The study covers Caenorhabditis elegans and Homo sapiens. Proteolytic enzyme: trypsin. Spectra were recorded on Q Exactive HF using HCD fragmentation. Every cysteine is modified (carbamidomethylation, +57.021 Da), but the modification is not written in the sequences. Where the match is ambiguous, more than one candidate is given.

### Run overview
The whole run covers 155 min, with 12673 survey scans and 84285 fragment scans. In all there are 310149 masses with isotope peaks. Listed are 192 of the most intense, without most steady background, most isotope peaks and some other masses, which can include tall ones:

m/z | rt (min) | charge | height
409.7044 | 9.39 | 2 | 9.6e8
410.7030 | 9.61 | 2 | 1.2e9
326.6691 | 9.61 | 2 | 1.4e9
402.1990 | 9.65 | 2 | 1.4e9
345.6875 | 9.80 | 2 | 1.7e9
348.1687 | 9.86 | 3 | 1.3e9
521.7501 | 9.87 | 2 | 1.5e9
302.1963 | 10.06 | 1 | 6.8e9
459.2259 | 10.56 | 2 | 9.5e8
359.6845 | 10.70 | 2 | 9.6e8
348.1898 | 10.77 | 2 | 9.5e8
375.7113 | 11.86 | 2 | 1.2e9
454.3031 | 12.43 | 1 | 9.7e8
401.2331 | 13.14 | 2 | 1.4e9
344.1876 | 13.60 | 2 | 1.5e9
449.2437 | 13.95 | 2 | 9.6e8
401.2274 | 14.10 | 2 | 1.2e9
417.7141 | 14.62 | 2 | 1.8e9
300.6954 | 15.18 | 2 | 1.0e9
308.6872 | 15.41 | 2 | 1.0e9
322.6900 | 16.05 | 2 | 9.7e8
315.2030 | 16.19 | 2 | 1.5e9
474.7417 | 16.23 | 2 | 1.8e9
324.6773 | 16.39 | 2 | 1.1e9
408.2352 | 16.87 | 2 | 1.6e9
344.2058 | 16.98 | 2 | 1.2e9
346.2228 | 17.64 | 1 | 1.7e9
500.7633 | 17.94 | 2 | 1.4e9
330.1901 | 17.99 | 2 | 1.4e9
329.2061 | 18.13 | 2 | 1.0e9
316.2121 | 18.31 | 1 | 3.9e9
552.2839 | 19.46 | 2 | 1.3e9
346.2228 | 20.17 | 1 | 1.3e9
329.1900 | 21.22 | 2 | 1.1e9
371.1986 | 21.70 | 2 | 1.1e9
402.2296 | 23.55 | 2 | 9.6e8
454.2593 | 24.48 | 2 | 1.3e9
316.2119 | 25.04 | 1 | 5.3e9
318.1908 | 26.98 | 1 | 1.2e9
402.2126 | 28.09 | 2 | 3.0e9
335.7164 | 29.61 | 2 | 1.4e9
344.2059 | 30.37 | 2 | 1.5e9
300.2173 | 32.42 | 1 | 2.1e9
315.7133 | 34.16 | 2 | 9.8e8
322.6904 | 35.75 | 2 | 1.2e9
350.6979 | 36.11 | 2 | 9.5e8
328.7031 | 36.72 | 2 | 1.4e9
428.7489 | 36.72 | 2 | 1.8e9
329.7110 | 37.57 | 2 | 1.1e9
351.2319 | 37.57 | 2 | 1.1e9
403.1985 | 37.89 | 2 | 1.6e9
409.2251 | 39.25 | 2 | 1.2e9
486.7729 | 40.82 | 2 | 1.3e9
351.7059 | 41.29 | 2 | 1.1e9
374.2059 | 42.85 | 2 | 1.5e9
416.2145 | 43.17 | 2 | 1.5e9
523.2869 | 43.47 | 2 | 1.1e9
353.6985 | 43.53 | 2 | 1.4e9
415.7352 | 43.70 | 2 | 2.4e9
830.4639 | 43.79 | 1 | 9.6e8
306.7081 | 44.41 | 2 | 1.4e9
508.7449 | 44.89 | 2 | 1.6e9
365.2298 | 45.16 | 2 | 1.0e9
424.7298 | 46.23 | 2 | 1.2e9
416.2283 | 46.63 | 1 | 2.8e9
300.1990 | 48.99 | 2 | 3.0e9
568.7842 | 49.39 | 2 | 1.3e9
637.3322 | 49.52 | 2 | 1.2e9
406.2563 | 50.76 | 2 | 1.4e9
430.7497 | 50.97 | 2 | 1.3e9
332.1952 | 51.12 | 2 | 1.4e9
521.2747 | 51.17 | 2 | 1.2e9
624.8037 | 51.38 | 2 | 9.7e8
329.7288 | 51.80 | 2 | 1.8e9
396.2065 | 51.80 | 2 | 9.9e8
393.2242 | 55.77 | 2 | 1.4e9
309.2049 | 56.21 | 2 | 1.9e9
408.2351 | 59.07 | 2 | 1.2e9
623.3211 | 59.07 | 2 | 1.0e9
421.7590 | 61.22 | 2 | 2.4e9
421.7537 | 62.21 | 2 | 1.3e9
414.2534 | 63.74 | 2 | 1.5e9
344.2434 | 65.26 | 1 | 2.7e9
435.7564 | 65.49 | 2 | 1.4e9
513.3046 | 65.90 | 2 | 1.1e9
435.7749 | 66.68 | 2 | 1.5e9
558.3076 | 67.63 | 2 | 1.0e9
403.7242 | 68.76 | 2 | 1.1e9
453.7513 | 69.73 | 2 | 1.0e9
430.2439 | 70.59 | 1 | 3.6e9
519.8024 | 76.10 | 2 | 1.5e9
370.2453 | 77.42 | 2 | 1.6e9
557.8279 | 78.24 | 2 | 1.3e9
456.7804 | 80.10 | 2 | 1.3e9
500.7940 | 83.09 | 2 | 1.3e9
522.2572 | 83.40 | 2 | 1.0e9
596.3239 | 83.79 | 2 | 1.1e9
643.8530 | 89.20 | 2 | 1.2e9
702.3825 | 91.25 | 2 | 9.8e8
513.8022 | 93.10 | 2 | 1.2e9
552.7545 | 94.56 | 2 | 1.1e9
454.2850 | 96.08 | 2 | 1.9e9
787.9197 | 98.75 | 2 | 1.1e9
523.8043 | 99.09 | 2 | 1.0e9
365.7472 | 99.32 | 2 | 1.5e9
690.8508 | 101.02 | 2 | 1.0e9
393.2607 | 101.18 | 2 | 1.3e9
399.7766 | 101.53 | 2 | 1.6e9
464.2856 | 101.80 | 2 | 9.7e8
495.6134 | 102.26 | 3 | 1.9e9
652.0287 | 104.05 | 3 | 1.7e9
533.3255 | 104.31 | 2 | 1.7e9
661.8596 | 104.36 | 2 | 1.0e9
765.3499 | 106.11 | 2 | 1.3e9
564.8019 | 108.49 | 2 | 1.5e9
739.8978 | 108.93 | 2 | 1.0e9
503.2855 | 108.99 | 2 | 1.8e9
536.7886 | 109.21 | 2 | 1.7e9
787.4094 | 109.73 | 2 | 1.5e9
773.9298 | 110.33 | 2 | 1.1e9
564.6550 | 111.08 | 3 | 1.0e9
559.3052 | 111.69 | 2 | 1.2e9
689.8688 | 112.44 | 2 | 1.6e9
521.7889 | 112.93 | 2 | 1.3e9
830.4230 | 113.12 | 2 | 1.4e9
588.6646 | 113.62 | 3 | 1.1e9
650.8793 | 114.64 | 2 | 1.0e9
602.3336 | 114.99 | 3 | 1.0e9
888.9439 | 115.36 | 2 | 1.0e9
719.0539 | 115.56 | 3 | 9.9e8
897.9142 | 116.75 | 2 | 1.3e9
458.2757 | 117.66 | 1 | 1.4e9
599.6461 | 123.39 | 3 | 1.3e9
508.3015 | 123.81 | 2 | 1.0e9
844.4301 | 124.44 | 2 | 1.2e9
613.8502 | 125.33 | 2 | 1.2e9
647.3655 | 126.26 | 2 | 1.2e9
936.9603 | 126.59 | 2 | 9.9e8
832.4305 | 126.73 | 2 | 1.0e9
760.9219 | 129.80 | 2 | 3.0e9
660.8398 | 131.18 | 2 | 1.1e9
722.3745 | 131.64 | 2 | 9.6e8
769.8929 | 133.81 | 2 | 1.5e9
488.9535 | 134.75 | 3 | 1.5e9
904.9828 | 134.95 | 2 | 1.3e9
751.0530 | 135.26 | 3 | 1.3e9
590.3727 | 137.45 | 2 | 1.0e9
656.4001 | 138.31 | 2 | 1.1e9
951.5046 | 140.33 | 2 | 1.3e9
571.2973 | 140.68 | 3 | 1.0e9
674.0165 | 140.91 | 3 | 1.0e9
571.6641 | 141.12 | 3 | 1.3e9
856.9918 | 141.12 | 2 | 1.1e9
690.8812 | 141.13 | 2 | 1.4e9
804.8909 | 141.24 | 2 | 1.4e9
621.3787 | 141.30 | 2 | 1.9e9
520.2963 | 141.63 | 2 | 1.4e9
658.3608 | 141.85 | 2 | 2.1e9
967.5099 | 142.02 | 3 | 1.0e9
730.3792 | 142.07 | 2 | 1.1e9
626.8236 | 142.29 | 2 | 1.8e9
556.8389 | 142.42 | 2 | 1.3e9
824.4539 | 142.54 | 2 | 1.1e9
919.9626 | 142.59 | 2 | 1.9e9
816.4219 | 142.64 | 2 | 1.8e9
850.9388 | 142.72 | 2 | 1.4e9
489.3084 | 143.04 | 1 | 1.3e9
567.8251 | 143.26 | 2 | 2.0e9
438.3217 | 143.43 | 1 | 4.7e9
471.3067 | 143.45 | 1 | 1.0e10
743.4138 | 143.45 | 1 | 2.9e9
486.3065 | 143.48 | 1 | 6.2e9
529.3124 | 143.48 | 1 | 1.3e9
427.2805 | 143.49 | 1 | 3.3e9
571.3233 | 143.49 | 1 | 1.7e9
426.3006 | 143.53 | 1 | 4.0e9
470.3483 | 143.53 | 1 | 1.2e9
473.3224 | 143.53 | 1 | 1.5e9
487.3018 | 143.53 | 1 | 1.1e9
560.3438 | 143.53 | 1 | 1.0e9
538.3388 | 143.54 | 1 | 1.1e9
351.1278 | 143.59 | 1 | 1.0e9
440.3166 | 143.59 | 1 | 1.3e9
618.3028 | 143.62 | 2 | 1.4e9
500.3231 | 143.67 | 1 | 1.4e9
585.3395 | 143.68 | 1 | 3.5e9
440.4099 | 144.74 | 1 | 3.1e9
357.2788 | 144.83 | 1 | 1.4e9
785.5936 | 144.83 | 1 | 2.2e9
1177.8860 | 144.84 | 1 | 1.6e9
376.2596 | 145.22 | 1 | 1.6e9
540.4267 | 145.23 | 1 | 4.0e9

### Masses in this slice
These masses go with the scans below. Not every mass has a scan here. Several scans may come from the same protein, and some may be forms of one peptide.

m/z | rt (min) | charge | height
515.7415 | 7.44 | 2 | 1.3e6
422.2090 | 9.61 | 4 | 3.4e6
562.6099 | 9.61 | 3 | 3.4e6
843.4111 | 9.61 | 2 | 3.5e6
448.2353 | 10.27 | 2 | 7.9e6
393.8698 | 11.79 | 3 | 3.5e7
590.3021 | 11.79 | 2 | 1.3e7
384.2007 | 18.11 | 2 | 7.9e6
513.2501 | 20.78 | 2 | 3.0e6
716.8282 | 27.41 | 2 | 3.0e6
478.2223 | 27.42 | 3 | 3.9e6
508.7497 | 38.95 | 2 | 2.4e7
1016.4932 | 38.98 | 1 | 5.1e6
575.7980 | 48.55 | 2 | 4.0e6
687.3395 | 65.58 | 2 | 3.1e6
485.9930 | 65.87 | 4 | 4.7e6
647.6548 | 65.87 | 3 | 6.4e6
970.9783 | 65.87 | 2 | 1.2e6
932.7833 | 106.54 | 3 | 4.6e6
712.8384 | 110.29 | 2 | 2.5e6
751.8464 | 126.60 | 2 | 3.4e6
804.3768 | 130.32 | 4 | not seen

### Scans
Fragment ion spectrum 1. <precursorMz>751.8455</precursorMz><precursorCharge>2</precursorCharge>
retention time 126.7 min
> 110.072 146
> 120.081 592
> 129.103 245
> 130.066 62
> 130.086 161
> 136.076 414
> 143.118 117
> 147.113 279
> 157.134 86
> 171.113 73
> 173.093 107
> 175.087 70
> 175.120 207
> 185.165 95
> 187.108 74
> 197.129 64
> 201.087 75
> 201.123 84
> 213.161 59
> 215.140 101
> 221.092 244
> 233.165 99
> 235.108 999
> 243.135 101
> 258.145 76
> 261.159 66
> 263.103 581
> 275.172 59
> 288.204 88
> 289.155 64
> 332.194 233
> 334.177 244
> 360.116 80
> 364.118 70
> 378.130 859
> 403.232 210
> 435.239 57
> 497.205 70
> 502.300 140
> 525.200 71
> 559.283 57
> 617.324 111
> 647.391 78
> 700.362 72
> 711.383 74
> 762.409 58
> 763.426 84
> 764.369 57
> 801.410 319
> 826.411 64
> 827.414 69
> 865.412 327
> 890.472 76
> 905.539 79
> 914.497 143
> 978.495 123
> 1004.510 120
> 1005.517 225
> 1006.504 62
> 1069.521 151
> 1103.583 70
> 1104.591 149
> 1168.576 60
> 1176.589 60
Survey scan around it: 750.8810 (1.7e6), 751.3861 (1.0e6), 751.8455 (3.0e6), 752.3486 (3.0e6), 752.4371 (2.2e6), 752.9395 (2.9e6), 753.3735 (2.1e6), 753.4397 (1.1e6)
Plausible peptides:
#1 DFDFITM[Oxidation]DVAGQK	99%
Peak labels:
imm(F) 120.081
y1-H2O 129.103
y1-NH3 130.086
VA-CO internal 143.118
y1 147.113
VA internal 171.113
IT-H2O internal 197.129
IT internal 215.140
FI-CO internal 233.165
a2 235.108
y2-NH3 258.145
FI internal 261.159
b2 263.103
y2 275.172
y3 332.194
TM[Oxidation]D internal 364.118
b3 378.130
y4 403.232
a4 497.205
y5 502.300
b4 525.200
y6 617.324
y7-CH4SO 700.362
y7 764.369
y8-CH4SO 801.410
y8 865.412
y9-CH4SO 914.497
y9 978.495
y11-CH4SO 1176.589

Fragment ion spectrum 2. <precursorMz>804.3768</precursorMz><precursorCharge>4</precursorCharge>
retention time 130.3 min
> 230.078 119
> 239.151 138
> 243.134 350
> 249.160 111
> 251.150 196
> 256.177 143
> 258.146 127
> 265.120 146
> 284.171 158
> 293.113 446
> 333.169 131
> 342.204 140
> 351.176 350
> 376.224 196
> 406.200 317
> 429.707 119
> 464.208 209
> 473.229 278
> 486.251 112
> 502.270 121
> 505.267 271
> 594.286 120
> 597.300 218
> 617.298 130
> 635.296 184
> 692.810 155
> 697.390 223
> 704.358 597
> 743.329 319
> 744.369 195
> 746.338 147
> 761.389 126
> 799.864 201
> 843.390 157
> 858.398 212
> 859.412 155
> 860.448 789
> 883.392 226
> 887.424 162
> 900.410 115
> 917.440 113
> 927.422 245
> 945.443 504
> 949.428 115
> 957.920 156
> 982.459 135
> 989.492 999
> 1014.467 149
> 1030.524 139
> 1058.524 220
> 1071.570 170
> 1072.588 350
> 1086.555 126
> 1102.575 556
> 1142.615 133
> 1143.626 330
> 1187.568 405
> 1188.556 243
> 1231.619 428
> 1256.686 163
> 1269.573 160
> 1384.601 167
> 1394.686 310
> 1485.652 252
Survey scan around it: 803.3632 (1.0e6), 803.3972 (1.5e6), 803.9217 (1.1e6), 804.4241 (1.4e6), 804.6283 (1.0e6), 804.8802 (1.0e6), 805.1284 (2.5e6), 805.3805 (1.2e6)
Plausible peptides:
#1 VRPEDFNSLELDNSLTDGETVHEMMAHK	99%
Peak labels:
b2-NH3 239.151
b2 256.177
y2 284.171
b7²⁺ 429.707
b8²⁺ 473.229
y4 486.251
b10²⁺ 594.286
b5 597.300
y5 617.298
y11²⁺ 635.296
y12²⁺ 692.810
y13²⁺ 743.329
b6 744.369
y6 746.338
y14²⁺ 799.864
y15²⁺ 843.390
b7 858.398
y7 883.392
y16²⁺ 900.410
b8-H2O 927.422
b8 945.443
y17²⁺ 957.920
y8 982.459
y18²⁺ 1014.467
b9 1058.524
b10 1187.568
y11 1269.573
y12 1384.601
y13 1485.652

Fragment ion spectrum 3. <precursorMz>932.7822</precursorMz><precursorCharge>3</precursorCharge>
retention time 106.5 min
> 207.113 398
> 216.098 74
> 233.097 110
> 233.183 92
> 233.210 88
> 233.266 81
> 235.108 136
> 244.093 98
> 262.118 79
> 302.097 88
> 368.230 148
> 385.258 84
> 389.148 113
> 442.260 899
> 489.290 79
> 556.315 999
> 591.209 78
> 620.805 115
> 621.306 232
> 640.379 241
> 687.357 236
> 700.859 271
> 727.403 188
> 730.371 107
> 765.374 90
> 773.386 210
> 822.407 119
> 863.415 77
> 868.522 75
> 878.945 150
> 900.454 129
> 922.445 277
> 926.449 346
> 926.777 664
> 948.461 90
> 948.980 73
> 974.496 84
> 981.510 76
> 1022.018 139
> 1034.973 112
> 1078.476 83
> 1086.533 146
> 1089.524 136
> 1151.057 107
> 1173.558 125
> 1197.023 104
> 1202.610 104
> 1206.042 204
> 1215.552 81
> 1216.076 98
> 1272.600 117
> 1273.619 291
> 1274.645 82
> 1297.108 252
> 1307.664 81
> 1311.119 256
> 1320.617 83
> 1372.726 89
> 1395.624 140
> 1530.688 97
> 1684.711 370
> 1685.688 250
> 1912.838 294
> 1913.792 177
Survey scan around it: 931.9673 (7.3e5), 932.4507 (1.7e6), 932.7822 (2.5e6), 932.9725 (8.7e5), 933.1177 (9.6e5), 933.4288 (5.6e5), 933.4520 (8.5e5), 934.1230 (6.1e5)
Plausible peptides:
#1 SFNEEEFRLNESSDIDRSPASPLR at M+1	90%
Peak labels:
a2 207.113
NE-CO internal 216.098
b2 235.108
NE internal 244.093
FN internal 262.118
y3-NH3 368.230
y3 385.258
y8²⁺ 442.260
y10²⁺ 556.315
y6 640.379
y13²⁺ 700.859
y7 727.403
y14²⁺ 765.374
y15²⁺ 822.407
y16²⁺ 878.945
parent-H2O³⁺ 926.449
parent-NH3³⁺ 926.777
y9-NH3 981.510
y18-NH3²⁺ 1022.018
b17²⁺ 1034.973
b18²⁺ 1078.476
y19-NH3²⁺ 1086.533
y20-NH3²⁺ 1151.057
b21-H2O²⁺ 1197.023
b21²⁺ 1206.042
y22-NH3²⁺ 1272.600
b23²⁺ 1311.119
b11 1395.624
b14 1684.711
b16 1912.838

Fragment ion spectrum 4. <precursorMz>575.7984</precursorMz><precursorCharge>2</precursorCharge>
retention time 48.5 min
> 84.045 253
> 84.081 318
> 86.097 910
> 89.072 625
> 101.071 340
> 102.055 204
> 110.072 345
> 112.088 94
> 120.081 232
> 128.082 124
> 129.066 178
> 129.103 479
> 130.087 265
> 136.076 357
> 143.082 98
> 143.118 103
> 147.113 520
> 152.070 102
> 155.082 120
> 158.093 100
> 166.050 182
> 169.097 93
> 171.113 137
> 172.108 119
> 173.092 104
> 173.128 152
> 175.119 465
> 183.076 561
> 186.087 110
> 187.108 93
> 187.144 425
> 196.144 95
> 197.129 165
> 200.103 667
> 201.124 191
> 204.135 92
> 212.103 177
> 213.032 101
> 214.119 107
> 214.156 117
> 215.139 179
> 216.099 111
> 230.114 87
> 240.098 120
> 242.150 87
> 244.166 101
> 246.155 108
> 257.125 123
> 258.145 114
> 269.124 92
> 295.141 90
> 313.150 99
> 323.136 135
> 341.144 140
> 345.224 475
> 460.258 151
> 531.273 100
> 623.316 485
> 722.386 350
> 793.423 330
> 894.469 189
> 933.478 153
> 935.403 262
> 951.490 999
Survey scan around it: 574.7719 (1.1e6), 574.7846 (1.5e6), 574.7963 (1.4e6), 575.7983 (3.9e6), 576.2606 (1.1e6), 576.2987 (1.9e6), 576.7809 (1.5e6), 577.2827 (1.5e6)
Plausible peptides:
#1 AQGTAVYDVAR	99%
Peak labels:
imm(Q-NH3) 84.045
imm(Q) 101.071
imm(R-NH3) 112.088
imm(Y) 136.076
y1-NH3 158.093
a2 172.108
y1 175.119
b2-NH3 183.076
b2 200.103
GTA-H2O internal 212.103
GTA internal 230.114
b3-NH3 240.098
y2 246.155
b3 257.125
b4-NH3 341.144
y3 345.224
y10-H2O²⁺ 531.273
y5 623.316
y6 722.386
y7 793.423
y8 894.469
y9-H2O 933.478
y9 951.490

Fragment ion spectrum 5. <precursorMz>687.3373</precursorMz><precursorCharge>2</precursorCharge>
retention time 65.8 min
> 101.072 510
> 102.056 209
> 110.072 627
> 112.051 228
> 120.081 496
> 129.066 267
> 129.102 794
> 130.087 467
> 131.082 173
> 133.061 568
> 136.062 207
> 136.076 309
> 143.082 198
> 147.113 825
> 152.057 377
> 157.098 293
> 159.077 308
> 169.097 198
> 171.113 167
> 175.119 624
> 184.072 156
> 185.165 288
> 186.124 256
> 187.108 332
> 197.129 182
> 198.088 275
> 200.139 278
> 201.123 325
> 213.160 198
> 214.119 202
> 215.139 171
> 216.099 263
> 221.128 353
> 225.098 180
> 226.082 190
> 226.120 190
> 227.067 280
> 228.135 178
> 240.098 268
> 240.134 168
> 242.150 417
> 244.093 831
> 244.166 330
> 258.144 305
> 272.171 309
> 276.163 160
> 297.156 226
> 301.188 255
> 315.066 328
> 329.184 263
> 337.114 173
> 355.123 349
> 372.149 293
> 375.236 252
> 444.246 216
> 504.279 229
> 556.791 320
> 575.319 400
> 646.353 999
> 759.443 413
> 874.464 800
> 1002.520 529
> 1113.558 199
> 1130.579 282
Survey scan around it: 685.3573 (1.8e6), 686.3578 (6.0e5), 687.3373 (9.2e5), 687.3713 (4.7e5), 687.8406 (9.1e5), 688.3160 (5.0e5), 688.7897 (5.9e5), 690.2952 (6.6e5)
Plausible peptides:
#1 DQQQDIAAEVTR	99%
Peak labels:
imm(Q) 101.072
imm(E) 102.056
y1 175.119
a2 216.099
b2-H2O 226.082
b2-NH3 227.067
b2 244.093
y2 276.163
b3-NH3 355.123
b3 372.149
y3 375.236
y4 504.279
y10-H2O²⁺ 556.791
y5 575.319
y6 646.353
y7 759.443
y8 874.464
y9 1002.520
y10-NH3 1113.558
y10 1130.579

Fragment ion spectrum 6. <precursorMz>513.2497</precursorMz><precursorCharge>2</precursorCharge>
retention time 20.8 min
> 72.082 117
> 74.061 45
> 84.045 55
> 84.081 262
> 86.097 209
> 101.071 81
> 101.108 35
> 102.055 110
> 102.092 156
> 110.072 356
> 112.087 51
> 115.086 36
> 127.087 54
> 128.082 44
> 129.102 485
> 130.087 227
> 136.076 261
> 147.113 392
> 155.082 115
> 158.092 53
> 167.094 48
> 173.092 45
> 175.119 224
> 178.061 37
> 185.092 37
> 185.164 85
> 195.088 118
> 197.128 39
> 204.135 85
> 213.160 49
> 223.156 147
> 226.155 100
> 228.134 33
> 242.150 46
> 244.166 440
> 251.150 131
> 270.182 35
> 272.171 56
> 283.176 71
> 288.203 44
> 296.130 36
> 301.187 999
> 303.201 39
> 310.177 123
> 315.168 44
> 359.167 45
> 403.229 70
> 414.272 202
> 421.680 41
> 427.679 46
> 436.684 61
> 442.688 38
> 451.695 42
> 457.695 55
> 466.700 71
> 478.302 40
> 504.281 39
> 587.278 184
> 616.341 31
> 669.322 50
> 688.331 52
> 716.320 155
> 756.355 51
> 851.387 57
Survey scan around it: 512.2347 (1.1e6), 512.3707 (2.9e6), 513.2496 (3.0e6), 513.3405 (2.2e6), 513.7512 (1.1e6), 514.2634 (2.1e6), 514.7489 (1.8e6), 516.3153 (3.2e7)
Plausible peptides:
#1 RSDLDEYK	95%
Peak labels:
imm(E-H2O) 84.045
imm(K-NH3) 84.081
imm(L/I) 86.097
imm(K) 101.108
imm(E) 102.055
imm(R-NH3) 112.087
y1-H2O 129.102
y1-NH3 130.087
imm(Y) 136.076
y1 147.113
y2 310.177
b3 359.167
b5 587.278
a6 688.331
b6 716.320

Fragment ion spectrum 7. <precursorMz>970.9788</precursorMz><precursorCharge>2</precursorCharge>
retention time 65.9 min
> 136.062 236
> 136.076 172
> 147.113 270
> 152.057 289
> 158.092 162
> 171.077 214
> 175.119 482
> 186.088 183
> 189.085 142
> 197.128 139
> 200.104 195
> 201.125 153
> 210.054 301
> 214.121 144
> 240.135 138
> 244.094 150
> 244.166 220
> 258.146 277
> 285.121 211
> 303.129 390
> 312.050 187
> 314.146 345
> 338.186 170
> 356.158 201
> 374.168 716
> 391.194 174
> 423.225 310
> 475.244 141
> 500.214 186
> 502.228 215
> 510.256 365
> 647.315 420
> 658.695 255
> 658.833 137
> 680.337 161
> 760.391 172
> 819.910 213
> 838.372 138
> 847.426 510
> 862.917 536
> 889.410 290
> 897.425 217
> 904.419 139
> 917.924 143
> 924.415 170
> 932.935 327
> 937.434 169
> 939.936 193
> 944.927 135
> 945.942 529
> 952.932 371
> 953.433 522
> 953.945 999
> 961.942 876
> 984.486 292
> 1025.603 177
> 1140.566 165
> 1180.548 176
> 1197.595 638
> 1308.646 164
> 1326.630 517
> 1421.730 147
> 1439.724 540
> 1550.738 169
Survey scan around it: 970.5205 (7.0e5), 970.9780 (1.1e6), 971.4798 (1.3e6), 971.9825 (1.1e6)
Plausible peptides:
#1 STNAQLEGGVHSLHSFEK	99%
Peak labels:
y1 147.113
NA-CO internal 158.092
b2-H2O 171.077
NA internal 186.088
b2 189.085
AQ internal 200.104
SL internal 201.125
EGG internal 244.094
y2-H2O 258.146
b3-H2O 285.121
b3 303.129
NAQ internal 314.146
b4-H2O 356.158
b4 374.168
y3 423.225
b5 502.228
y4 510.256
y5 647.315
y6 760.391
y15²⁺ 819.910
y7 847.426
b17-NH3²⁺ 889.410
y8 984.486
y10 1140.566
y11 1197.595
y12-H2O 1308.646
y12 1326.630
y13-H2O 1421.730
y13 1439.724
y14-NH3 1550.738

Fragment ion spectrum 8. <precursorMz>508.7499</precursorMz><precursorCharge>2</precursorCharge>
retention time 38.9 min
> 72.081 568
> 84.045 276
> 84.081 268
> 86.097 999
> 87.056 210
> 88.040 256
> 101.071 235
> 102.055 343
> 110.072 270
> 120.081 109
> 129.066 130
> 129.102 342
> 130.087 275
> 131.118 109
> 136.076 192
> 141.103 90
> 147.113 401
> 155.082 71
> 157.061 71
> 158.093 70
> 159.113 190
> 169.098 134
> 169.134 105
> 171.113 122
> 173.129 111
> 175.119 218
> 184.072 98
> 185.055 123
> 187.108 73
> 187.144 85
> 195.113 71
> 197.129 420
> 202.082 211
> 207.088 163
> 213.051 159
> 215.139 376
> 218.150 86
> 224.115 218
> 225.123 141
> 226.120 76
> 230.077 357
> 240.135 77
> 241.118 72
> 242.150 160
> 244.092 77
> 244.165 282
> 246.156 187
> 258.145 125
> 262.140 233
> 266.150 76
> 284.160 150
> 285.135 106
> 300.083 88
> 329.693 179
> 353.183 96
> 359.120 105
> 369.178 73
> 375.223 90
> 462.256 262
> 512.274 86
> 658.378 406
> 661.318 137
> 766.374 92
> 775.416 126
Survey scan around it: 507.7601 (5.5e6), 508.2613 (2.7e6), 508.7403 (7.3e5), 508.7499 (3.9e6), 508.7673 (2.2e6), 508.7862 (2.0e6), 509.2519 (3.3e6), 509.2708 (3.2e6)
Plausible peptides:
#1 NDEPVSIDK	99%
Peak labels:
imm(V) 72.081
imm(E-H2O) 84.045
imm(K-NH3) 84.081
imm(L/I) 86.097
a1 87.056
imm(D) 88.040
imm(E) 102.055
y1-H2O 129.102
y1-NH3 130.087
y1 147.113
a2 202.082
b2-NH3 213.051
b2 230.077
y2 262.140
PVS-H2O internal 266.150
PVS internal 284.160
y6²⁺ 329.693
b3 359.120
y3 375.223
y4 462.256
PVSID internal 512.274
y6 658.378

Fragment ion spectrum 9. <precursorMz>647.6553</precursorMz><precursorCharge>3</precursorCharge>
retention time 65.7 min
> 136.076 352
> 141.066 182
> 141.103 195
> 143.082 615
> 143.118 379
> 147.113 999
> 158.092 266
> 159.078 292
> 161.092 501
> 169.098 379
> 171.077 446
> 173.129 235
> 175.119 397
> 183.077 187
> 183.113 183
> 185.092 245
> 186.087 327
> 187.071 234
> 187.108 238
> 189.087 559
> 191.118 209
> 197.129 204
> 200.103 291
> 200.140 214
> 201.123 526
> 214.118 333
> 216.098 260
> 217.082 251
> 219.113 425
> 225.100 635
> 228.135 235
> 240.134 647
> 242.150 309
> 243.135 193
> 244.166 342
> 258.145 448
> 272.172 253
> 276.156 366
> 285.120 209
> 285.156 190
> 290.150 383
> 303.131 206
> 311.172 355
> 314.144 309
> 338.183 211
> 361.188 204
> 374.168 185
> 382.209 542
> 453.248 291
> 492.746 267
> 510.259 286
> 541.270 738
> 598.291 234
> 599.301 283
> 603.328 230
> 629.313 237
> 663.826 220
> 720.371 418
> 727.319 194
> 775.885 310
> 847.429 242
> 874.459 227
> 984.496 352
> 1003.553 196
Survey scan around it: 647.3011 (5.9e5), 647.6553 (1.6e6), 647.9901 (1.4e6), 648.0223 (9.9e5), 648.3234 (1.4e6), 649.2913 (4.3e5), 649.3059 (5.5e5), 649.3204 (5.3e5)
Same neutral mass as scan 7, at another charge and at about the same time. Shared peaks include that scan's b2, b3, b4, y1, y4, y7 and y8.
Plausible peptides:
#1 STNAQLEGGVHSLHSFEK	99%
Peak labels:
y1 147.113
a2 161.092
b2-H2O 171.077
b2 189.087
GGV internal 214.118
y2-H2O 258.145
y2 276.156
b3-H2O 285.120
b3 303.131
NAQ internal 314.144
HSL internal 338.183
b4 374.168
y8²⁺ 492.746
y4 510.259
b6-NH3 598.291
y11²⁺ 599.301
y5-H2O 629.313
y12²⁺ 663.826
y13²⁺ 720.371
b7-NH3 727.319
y14-NH3²⁺ 775.885
y7 847.429
y8 984.496

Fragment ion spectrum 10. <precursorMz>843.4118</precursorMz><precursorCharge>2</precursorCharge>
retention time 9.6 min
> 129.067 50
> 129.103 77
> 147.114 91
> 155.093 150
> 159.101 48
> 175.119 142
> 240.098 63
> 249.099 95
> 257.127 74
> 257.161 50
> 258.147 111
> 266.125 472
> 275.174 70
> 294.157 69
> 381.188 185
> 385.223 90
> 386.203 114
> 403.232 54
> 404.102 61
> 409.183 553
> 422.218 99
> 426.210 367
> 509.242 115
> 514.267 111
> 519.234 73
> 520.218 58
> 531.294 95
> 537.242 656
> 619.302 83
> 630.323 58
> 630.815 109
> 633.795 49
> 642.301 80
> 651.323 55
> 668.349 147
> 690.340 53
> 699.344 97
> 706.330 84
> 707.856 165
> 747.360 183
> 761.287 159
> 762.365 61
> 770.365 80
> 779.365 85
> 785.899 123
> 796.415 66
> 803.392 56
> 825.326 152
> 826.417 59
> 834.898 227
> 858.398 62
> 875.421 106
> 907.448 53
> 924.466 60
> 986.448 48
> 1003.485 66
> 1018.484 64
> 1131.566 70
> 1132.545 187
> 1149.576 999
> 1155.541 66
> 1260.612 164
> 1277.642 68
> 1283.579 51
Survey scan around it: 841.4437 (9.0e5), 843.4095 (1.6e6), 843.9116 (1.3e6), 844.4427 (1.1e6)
Plausible peptides:
#1 DGVHQPQQQHQQQK	99%
Peak labels:
y1-H2O 129.103
y1 147.114
QQ internal 257.127
y2-H2O 257.161
y2-NH3 258.147
HQ internal 266.125
y2 275.174
GVH internal 294.157
a4 381.188
y3-H2O 385.223
y3-NH3 386.203
y3 403.232
b4 409.183
GVHQ internal 422.218
y4-NH3 514.267
b5-H2O 519.234
b5-NH3 520.218
y4 531.294
b5 537.242
PQQQH internal 619.302
y10-NH3²⁺ 630.815
b11-NH3²⁺ 633.795
b11²⁺ 642.301
y5-NH3 651.323
y5 668.349
y11-NH3²⁺ 699.344
b12²⁺ 706.330
y11²⁺ 707.856
PQQQHQ internal 747.360
b7 762.365
b13²⁺ 770.365
y6-NH3 779.365
y13²⁺ 785.899
y6 796.415
parent-NH3²⁺ 834.898
y7-NH3 907.448
y7 924.466
b9 1018.484
y9-NH3 1132.545
y9 1149.576
b10 1155.541
y10-NH3 1260.612
y10 1277.642
b11 1283.579

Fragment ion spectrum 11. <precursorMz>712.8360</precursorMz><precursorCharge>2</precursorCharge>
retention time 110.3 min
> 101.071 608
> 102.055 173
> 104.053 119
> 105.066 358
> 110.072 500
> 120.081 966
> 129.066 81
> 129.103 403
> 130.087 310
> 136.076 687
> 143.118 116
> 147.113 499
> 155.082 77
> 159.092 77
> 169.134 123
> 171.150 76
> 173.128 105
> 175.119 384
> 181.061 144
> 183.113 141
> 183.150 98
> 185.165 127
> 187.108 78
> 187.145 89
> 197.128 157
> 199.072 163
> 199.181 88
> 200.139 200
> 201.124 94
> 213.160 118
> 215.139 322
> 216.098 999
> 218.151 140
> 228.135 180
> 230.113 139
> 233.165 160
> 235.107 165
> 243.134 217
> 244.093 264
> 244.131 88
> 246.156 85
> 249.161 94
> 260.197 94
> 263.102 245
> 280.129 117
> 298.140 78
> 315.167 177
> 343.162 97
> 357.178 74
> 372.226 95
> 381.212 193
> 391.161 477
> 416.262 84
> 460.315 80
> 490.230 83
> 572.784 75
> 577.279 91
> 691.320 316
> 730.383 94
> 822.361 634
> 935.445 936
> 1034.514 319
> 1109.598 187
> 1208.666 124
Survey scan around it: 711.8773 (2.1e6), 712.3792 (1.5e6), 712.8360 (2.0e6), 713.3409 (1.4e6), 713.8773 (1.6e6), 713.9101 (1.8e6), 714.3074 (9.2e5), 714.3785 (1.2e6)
Plausible peptides:
#1 FDQVLMN[Deamidated]CGLAR	95%
Peak labels:
imm(Q) 101.071
imm(M) 104.053
imm(F) 120.081
y1 175.119
a2 235.107
y2 246.156
b2 263.102
DQV internal 343.162
b3 391.161
y4 416.262
b4 490.230
y6 691.320
y7 822.361
y8 935.445
y9 1034.514

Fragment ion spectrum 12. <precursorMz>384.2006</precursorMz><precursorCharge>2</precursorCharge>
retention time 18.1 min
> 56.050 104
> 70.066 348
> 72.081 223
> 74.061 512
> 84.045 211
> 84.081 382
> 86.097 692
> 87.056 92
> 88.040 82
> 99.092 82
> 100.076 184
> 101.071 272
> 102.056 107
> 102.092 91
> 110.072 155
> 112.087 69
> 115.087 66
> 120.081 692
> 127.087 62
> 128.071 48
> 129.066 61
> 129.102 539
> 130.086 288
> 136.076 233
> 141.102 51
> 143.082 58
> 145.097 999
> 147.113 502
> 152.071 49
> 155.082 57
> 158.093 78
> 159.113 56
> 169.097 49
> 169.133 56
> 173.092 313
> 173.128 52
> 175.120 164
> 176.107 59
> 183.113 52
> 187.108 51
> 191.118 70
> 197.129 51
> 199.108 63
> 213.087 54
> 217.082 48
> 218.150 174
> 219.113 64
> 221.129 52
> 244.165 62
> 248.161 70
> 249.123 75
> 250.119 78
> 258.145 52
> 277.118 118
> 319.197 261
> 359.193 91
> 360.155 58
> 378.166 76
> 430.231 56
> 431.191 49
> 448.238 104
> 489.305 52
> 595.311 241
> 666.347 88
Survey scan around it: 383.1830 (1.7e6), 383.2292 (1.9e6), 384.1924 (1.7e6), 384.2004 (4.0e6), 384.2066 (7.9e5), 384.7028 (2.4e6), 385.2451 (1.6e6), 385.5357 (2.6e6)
Plausible peptides:
#1 TAFETAK	98%
Peak labels:
a1 74.061
imm(E-H2O) 84.045
imm(K-NH3) 84.081
imm(E) 102.056
imm(F) 120.081
y1-H2O 129.102
y1-NH3 130.086
a2 145.097
y1 147.113
b2-H2O 155.082
b2 173.092
AF-CO internal 191.118
y2 218.150
AF internal 219.113
FE-CO internal 249.123
FE internal 277.118
y3 319.197
FET-H2O internal 360.155
FET internal 378.166
y4-H2O 430.231
b4-H2O 431.191
y4 448.238
y5 595.311
y6 666.347

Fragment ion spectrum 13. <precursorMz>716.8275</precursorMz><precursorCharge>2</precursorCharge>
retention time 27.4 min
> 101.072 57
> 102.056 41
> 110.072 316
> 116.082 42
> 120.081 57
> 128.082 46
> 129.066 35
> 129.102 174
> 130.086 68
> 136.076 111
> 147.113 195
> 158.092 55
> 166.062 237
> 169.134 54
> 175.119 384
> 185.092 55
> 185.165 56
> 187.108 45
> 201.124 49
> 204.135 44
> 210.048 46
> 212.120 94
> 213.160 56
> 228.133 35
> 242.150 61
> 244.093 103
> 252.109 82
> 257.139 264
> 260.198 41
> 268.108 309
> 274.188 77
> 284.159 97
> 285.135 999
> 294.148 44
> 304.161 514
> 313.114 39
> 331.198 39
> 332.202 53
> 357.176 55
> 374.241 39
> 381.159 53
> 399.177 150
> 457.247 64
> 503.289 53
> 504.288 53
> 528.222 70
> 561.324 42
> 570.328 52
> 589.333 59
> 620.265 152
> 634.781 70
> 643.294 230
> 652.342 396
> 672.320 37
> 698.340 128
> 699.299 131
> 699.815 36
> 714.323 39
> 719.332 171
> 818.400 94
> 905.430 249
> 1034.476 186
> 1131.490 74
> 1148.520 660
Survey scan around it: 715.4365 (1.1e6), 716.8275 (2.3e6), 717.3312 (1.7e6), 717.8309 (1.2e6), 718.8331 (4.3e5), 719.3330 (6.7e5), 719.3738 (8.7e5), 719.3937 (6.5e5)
Plausible peptides:
#1 FHNESVVSNDER	99%
Peak labels:
imm(E) 102.056
imm(H) 110.072
imm(F) 120.081
y1-NH3 158.092
y1 175.119
SV internal 187.108
NE internal 244.093
HN internal 252.109
a2 257.139
b2 285.135
y2 304.161
b3 399.177
b4 528.222
y5 620.265
y11-NH3²⁺ 634.781
y11²⁺ 643.294
b6 714.323
y6 719.332
y7 818.400
y8 905.430
y9 1034.476
y10-NH3 1131.490
y10 1148.520

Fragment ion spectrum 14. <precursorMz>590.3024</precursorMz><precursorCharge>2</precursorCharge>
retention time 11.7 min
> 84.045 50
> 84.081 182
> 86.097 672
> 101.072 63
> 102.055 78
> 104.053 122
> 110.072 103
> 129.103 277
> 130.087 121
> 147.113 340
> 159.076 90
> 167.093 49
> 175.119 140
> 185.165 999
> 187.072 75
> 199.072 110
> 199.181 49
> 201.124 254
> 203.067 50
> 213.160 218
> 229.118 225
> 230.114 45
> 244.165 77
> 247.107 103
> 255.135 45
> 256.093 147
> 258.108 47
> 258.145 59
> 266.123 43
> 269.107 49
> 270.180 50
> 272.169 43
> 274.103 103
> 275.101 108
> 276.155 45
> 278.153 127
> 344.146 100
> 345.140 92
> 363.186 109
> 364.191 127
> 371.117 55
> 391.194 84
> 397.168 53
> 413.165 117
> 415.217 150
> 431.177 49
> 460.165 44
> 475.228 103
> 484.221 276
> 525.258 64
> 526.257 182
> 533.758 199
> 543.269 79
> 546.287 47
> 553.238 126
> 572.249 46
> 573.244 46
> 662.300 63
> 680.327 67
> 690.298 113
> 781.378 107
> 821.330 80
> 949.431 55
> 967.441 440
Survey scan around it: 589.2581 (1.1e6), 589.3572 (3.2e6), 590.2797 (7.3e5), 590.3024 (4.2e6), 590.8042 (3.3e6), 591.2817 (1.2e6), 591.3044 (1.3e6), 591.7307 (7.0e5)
Plausible peptides:
#1 LVGETHQHMK	99%
Peak labels:
imm(E-H2O) 84.045
imm(K-NH3) 84.081
imm(L/I) 86.097
imm(Q) 101.072
imm(E) 102.055
imm(M) 104.053
imm(H) 110.072
y1-H2O 129.103
y1-NH3 130.087
y1 147.113
GE-CO internal 159.076
a2 185.165
GE internal 187.072
b2 213.160
HQ internal 266.123
HM internal 269.107
b3 270.180
y2 278.153
y6²⁺ 391.194
QHM internal 397.168
y3 415.217
y8²⁺ 484.221
y4-H2O 525.258
y9²⁺ 533.758
y4 543.269
y5 680.327
y6 781.378
y8-H2O 949.431
y8 967.441

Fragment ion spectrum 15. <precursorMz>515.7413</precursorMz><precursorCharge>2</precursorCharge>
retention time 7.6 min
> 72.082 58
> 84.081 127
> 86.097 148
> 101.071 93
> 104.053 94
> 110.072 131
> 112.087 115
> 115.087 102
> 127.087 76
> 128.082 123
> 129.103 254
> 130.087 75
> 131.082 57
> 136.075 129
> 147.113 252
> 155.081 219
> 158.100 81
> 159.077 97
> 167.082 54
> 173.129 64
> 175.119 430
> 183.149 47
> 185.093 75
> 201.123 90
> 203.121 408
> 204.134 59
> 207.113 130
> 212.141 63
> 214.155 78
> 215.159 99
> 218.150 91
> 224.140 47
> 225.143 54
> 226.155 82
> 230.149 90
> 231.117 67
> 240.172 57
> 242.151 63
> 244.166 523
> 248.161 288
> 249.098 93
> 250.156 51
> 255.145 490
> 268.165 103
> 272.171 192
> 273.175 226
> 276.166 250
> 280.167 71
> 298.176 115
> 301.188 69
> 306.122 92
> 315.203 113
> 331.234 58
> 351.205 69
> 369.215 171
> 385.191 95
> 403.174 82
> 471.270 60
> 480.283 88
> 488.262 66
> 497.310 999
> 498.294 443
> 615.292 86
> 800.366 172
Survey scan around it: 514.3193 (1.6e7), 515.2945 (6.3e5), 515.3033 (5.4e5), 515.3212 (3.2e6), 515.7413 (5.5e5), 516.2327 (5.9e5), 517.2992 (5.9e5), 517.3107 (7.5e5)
Plausible peptides:
#1 MVGQSHDTR	45%
#2 other	55%
Peak labels:
imm(V) 72.082
imm(Q) 101.071
imm(M) 104.053
imm(H) 110.072
imm(R-NH3) 112.087
y1 175.119
a2 203.121
b2 231.117
y2 276.166
y5 615.292
y7 800.366

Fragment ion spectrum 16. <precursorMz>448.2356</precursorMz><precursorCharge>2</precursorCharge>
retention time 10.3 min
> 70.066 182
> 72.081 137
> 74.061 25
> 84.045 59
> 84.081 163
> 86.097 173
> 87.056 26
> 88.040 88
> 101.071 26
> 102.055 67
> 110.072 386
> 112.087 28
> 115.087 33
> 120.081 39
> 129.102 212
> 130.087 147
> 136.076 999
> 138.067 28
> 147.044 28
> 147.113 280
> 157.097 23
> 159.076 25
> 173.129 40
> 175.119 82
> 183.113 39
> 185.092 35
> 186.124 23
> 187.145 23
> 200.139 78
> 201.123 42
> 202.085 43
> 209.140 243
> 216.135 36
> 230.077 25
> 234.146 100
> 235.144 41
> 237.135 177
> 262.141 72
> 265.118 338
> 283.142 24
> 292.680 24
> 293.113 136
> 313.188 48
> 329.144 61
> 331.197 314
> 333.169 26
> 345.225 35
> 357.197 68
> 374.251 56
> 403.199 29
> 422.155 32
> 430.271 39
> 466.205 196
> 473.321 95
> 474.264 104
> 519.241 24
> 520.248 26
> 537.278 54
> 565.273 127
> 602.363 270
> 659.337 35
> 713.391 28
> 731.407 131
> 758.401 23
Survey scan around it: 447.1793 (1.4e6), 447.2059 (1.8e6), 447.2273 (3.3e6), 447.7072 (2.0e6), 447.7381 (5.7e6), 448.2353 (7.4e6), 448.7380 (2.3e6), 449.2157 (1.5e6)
Plausible peptides:
#1 HVNDVPSK	99%
Peak labels:
imm(P) 70.066
imm(V) 72.081
imm(K-NH3) 84.081
imm(N) 87.056
imm(D) 88.040
imm(H) 110.072
y1-H2O 129.102
y1-NH3 130.087
y1 147.113
a2 209.140
y2-H2O 216.135
y2 234.146
b2 237.135
b5²⁺ 283.142
y3-H2O 313.188
VND internal 329.144
y3 331.197
b3-H2O 333.169
y4 430.271
b4 466.205
a5 537.278
b5 565.273
y6 659.337
y7 758.401

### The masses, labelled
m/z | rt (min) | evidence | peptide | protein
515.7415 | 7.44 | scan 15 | MVGQSHDTR (only a guess) | akap-1, if the peptide is right
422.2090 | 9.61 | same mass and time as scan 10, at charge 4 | DGVHQPQQQHQQQK | akap-1
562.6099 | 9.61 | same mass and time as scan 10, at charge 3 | DGVHQPQQQHQQQK | akap-1
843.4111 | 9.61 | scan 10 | DGVHQPQQQHQQQK | akap-1
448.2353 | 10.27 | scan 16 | HVNDVPSK | pgap-1
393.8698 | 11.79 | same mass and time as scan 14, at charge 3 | LVGETHQHMK | nuo-3
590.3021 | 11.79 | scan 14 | LVGETHQHMK | nuo-3
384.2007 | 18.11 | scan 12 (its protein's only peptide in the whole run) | TAFETAK | coa-1 (rests on one peptide)
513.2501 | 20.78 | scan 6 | RSDLDEYK | gcy-28
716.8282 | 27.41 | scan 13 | FHNESVVSNDER | aat-9
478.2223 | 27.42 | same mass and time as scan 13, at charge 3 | FHNESVVSNDER | aat-9
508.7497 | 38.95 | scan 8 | NDEPVSIDK | akap-1
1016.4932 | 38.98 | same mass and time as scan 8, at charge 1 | NDEPVSIDK | akap-1
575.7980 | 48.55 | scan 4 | AQGTAVYDVAR | T22D1.3
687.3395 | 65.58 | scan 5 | DQQQDIAAEVTR | pfd-2
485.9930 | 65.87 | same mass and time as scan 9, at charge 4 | STNAQLEGGVHSLHSFEK | T22D1.3
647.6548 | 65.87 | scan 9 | STNAQLEGGVHSLHSFEK | T22D1.3
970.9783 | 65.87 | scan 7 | STNAQLEGGVHSLHSFEK | T22D1.3
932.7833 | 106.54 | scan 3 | SFNEEEFRLNESSDIDRSPASPLR at M+1 | akap-1
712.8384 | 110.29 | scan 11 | FDQVLMN[Deamidated]CGLAR | akap-1
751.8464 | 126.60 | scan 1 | DFDFITM[Oxidation]DVAGQK | T22D1.3
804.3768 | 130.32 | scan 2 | VRPEDFNSLELDNSLTDGETVHEMMAHK | T22D1.3

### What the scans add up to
- Scans 1, 2, 4, 7 and 9: 4 peptides of Inosine-5'-monophosphate dehydrogenase (T22D1.3, Q9GZH3). These scans cover residues 2-29, 165-177, 360-370 and 514-531 of its 534 residues.
- Scans 3, 8, 10 and 11: 4 peptides of KH domain-containing protein akap-1 (akap-1, Q09285). These scans cover residues 260-268, 367-390, 414-427 and 818-829 of its 867 residues. Scan 15 may belong here too.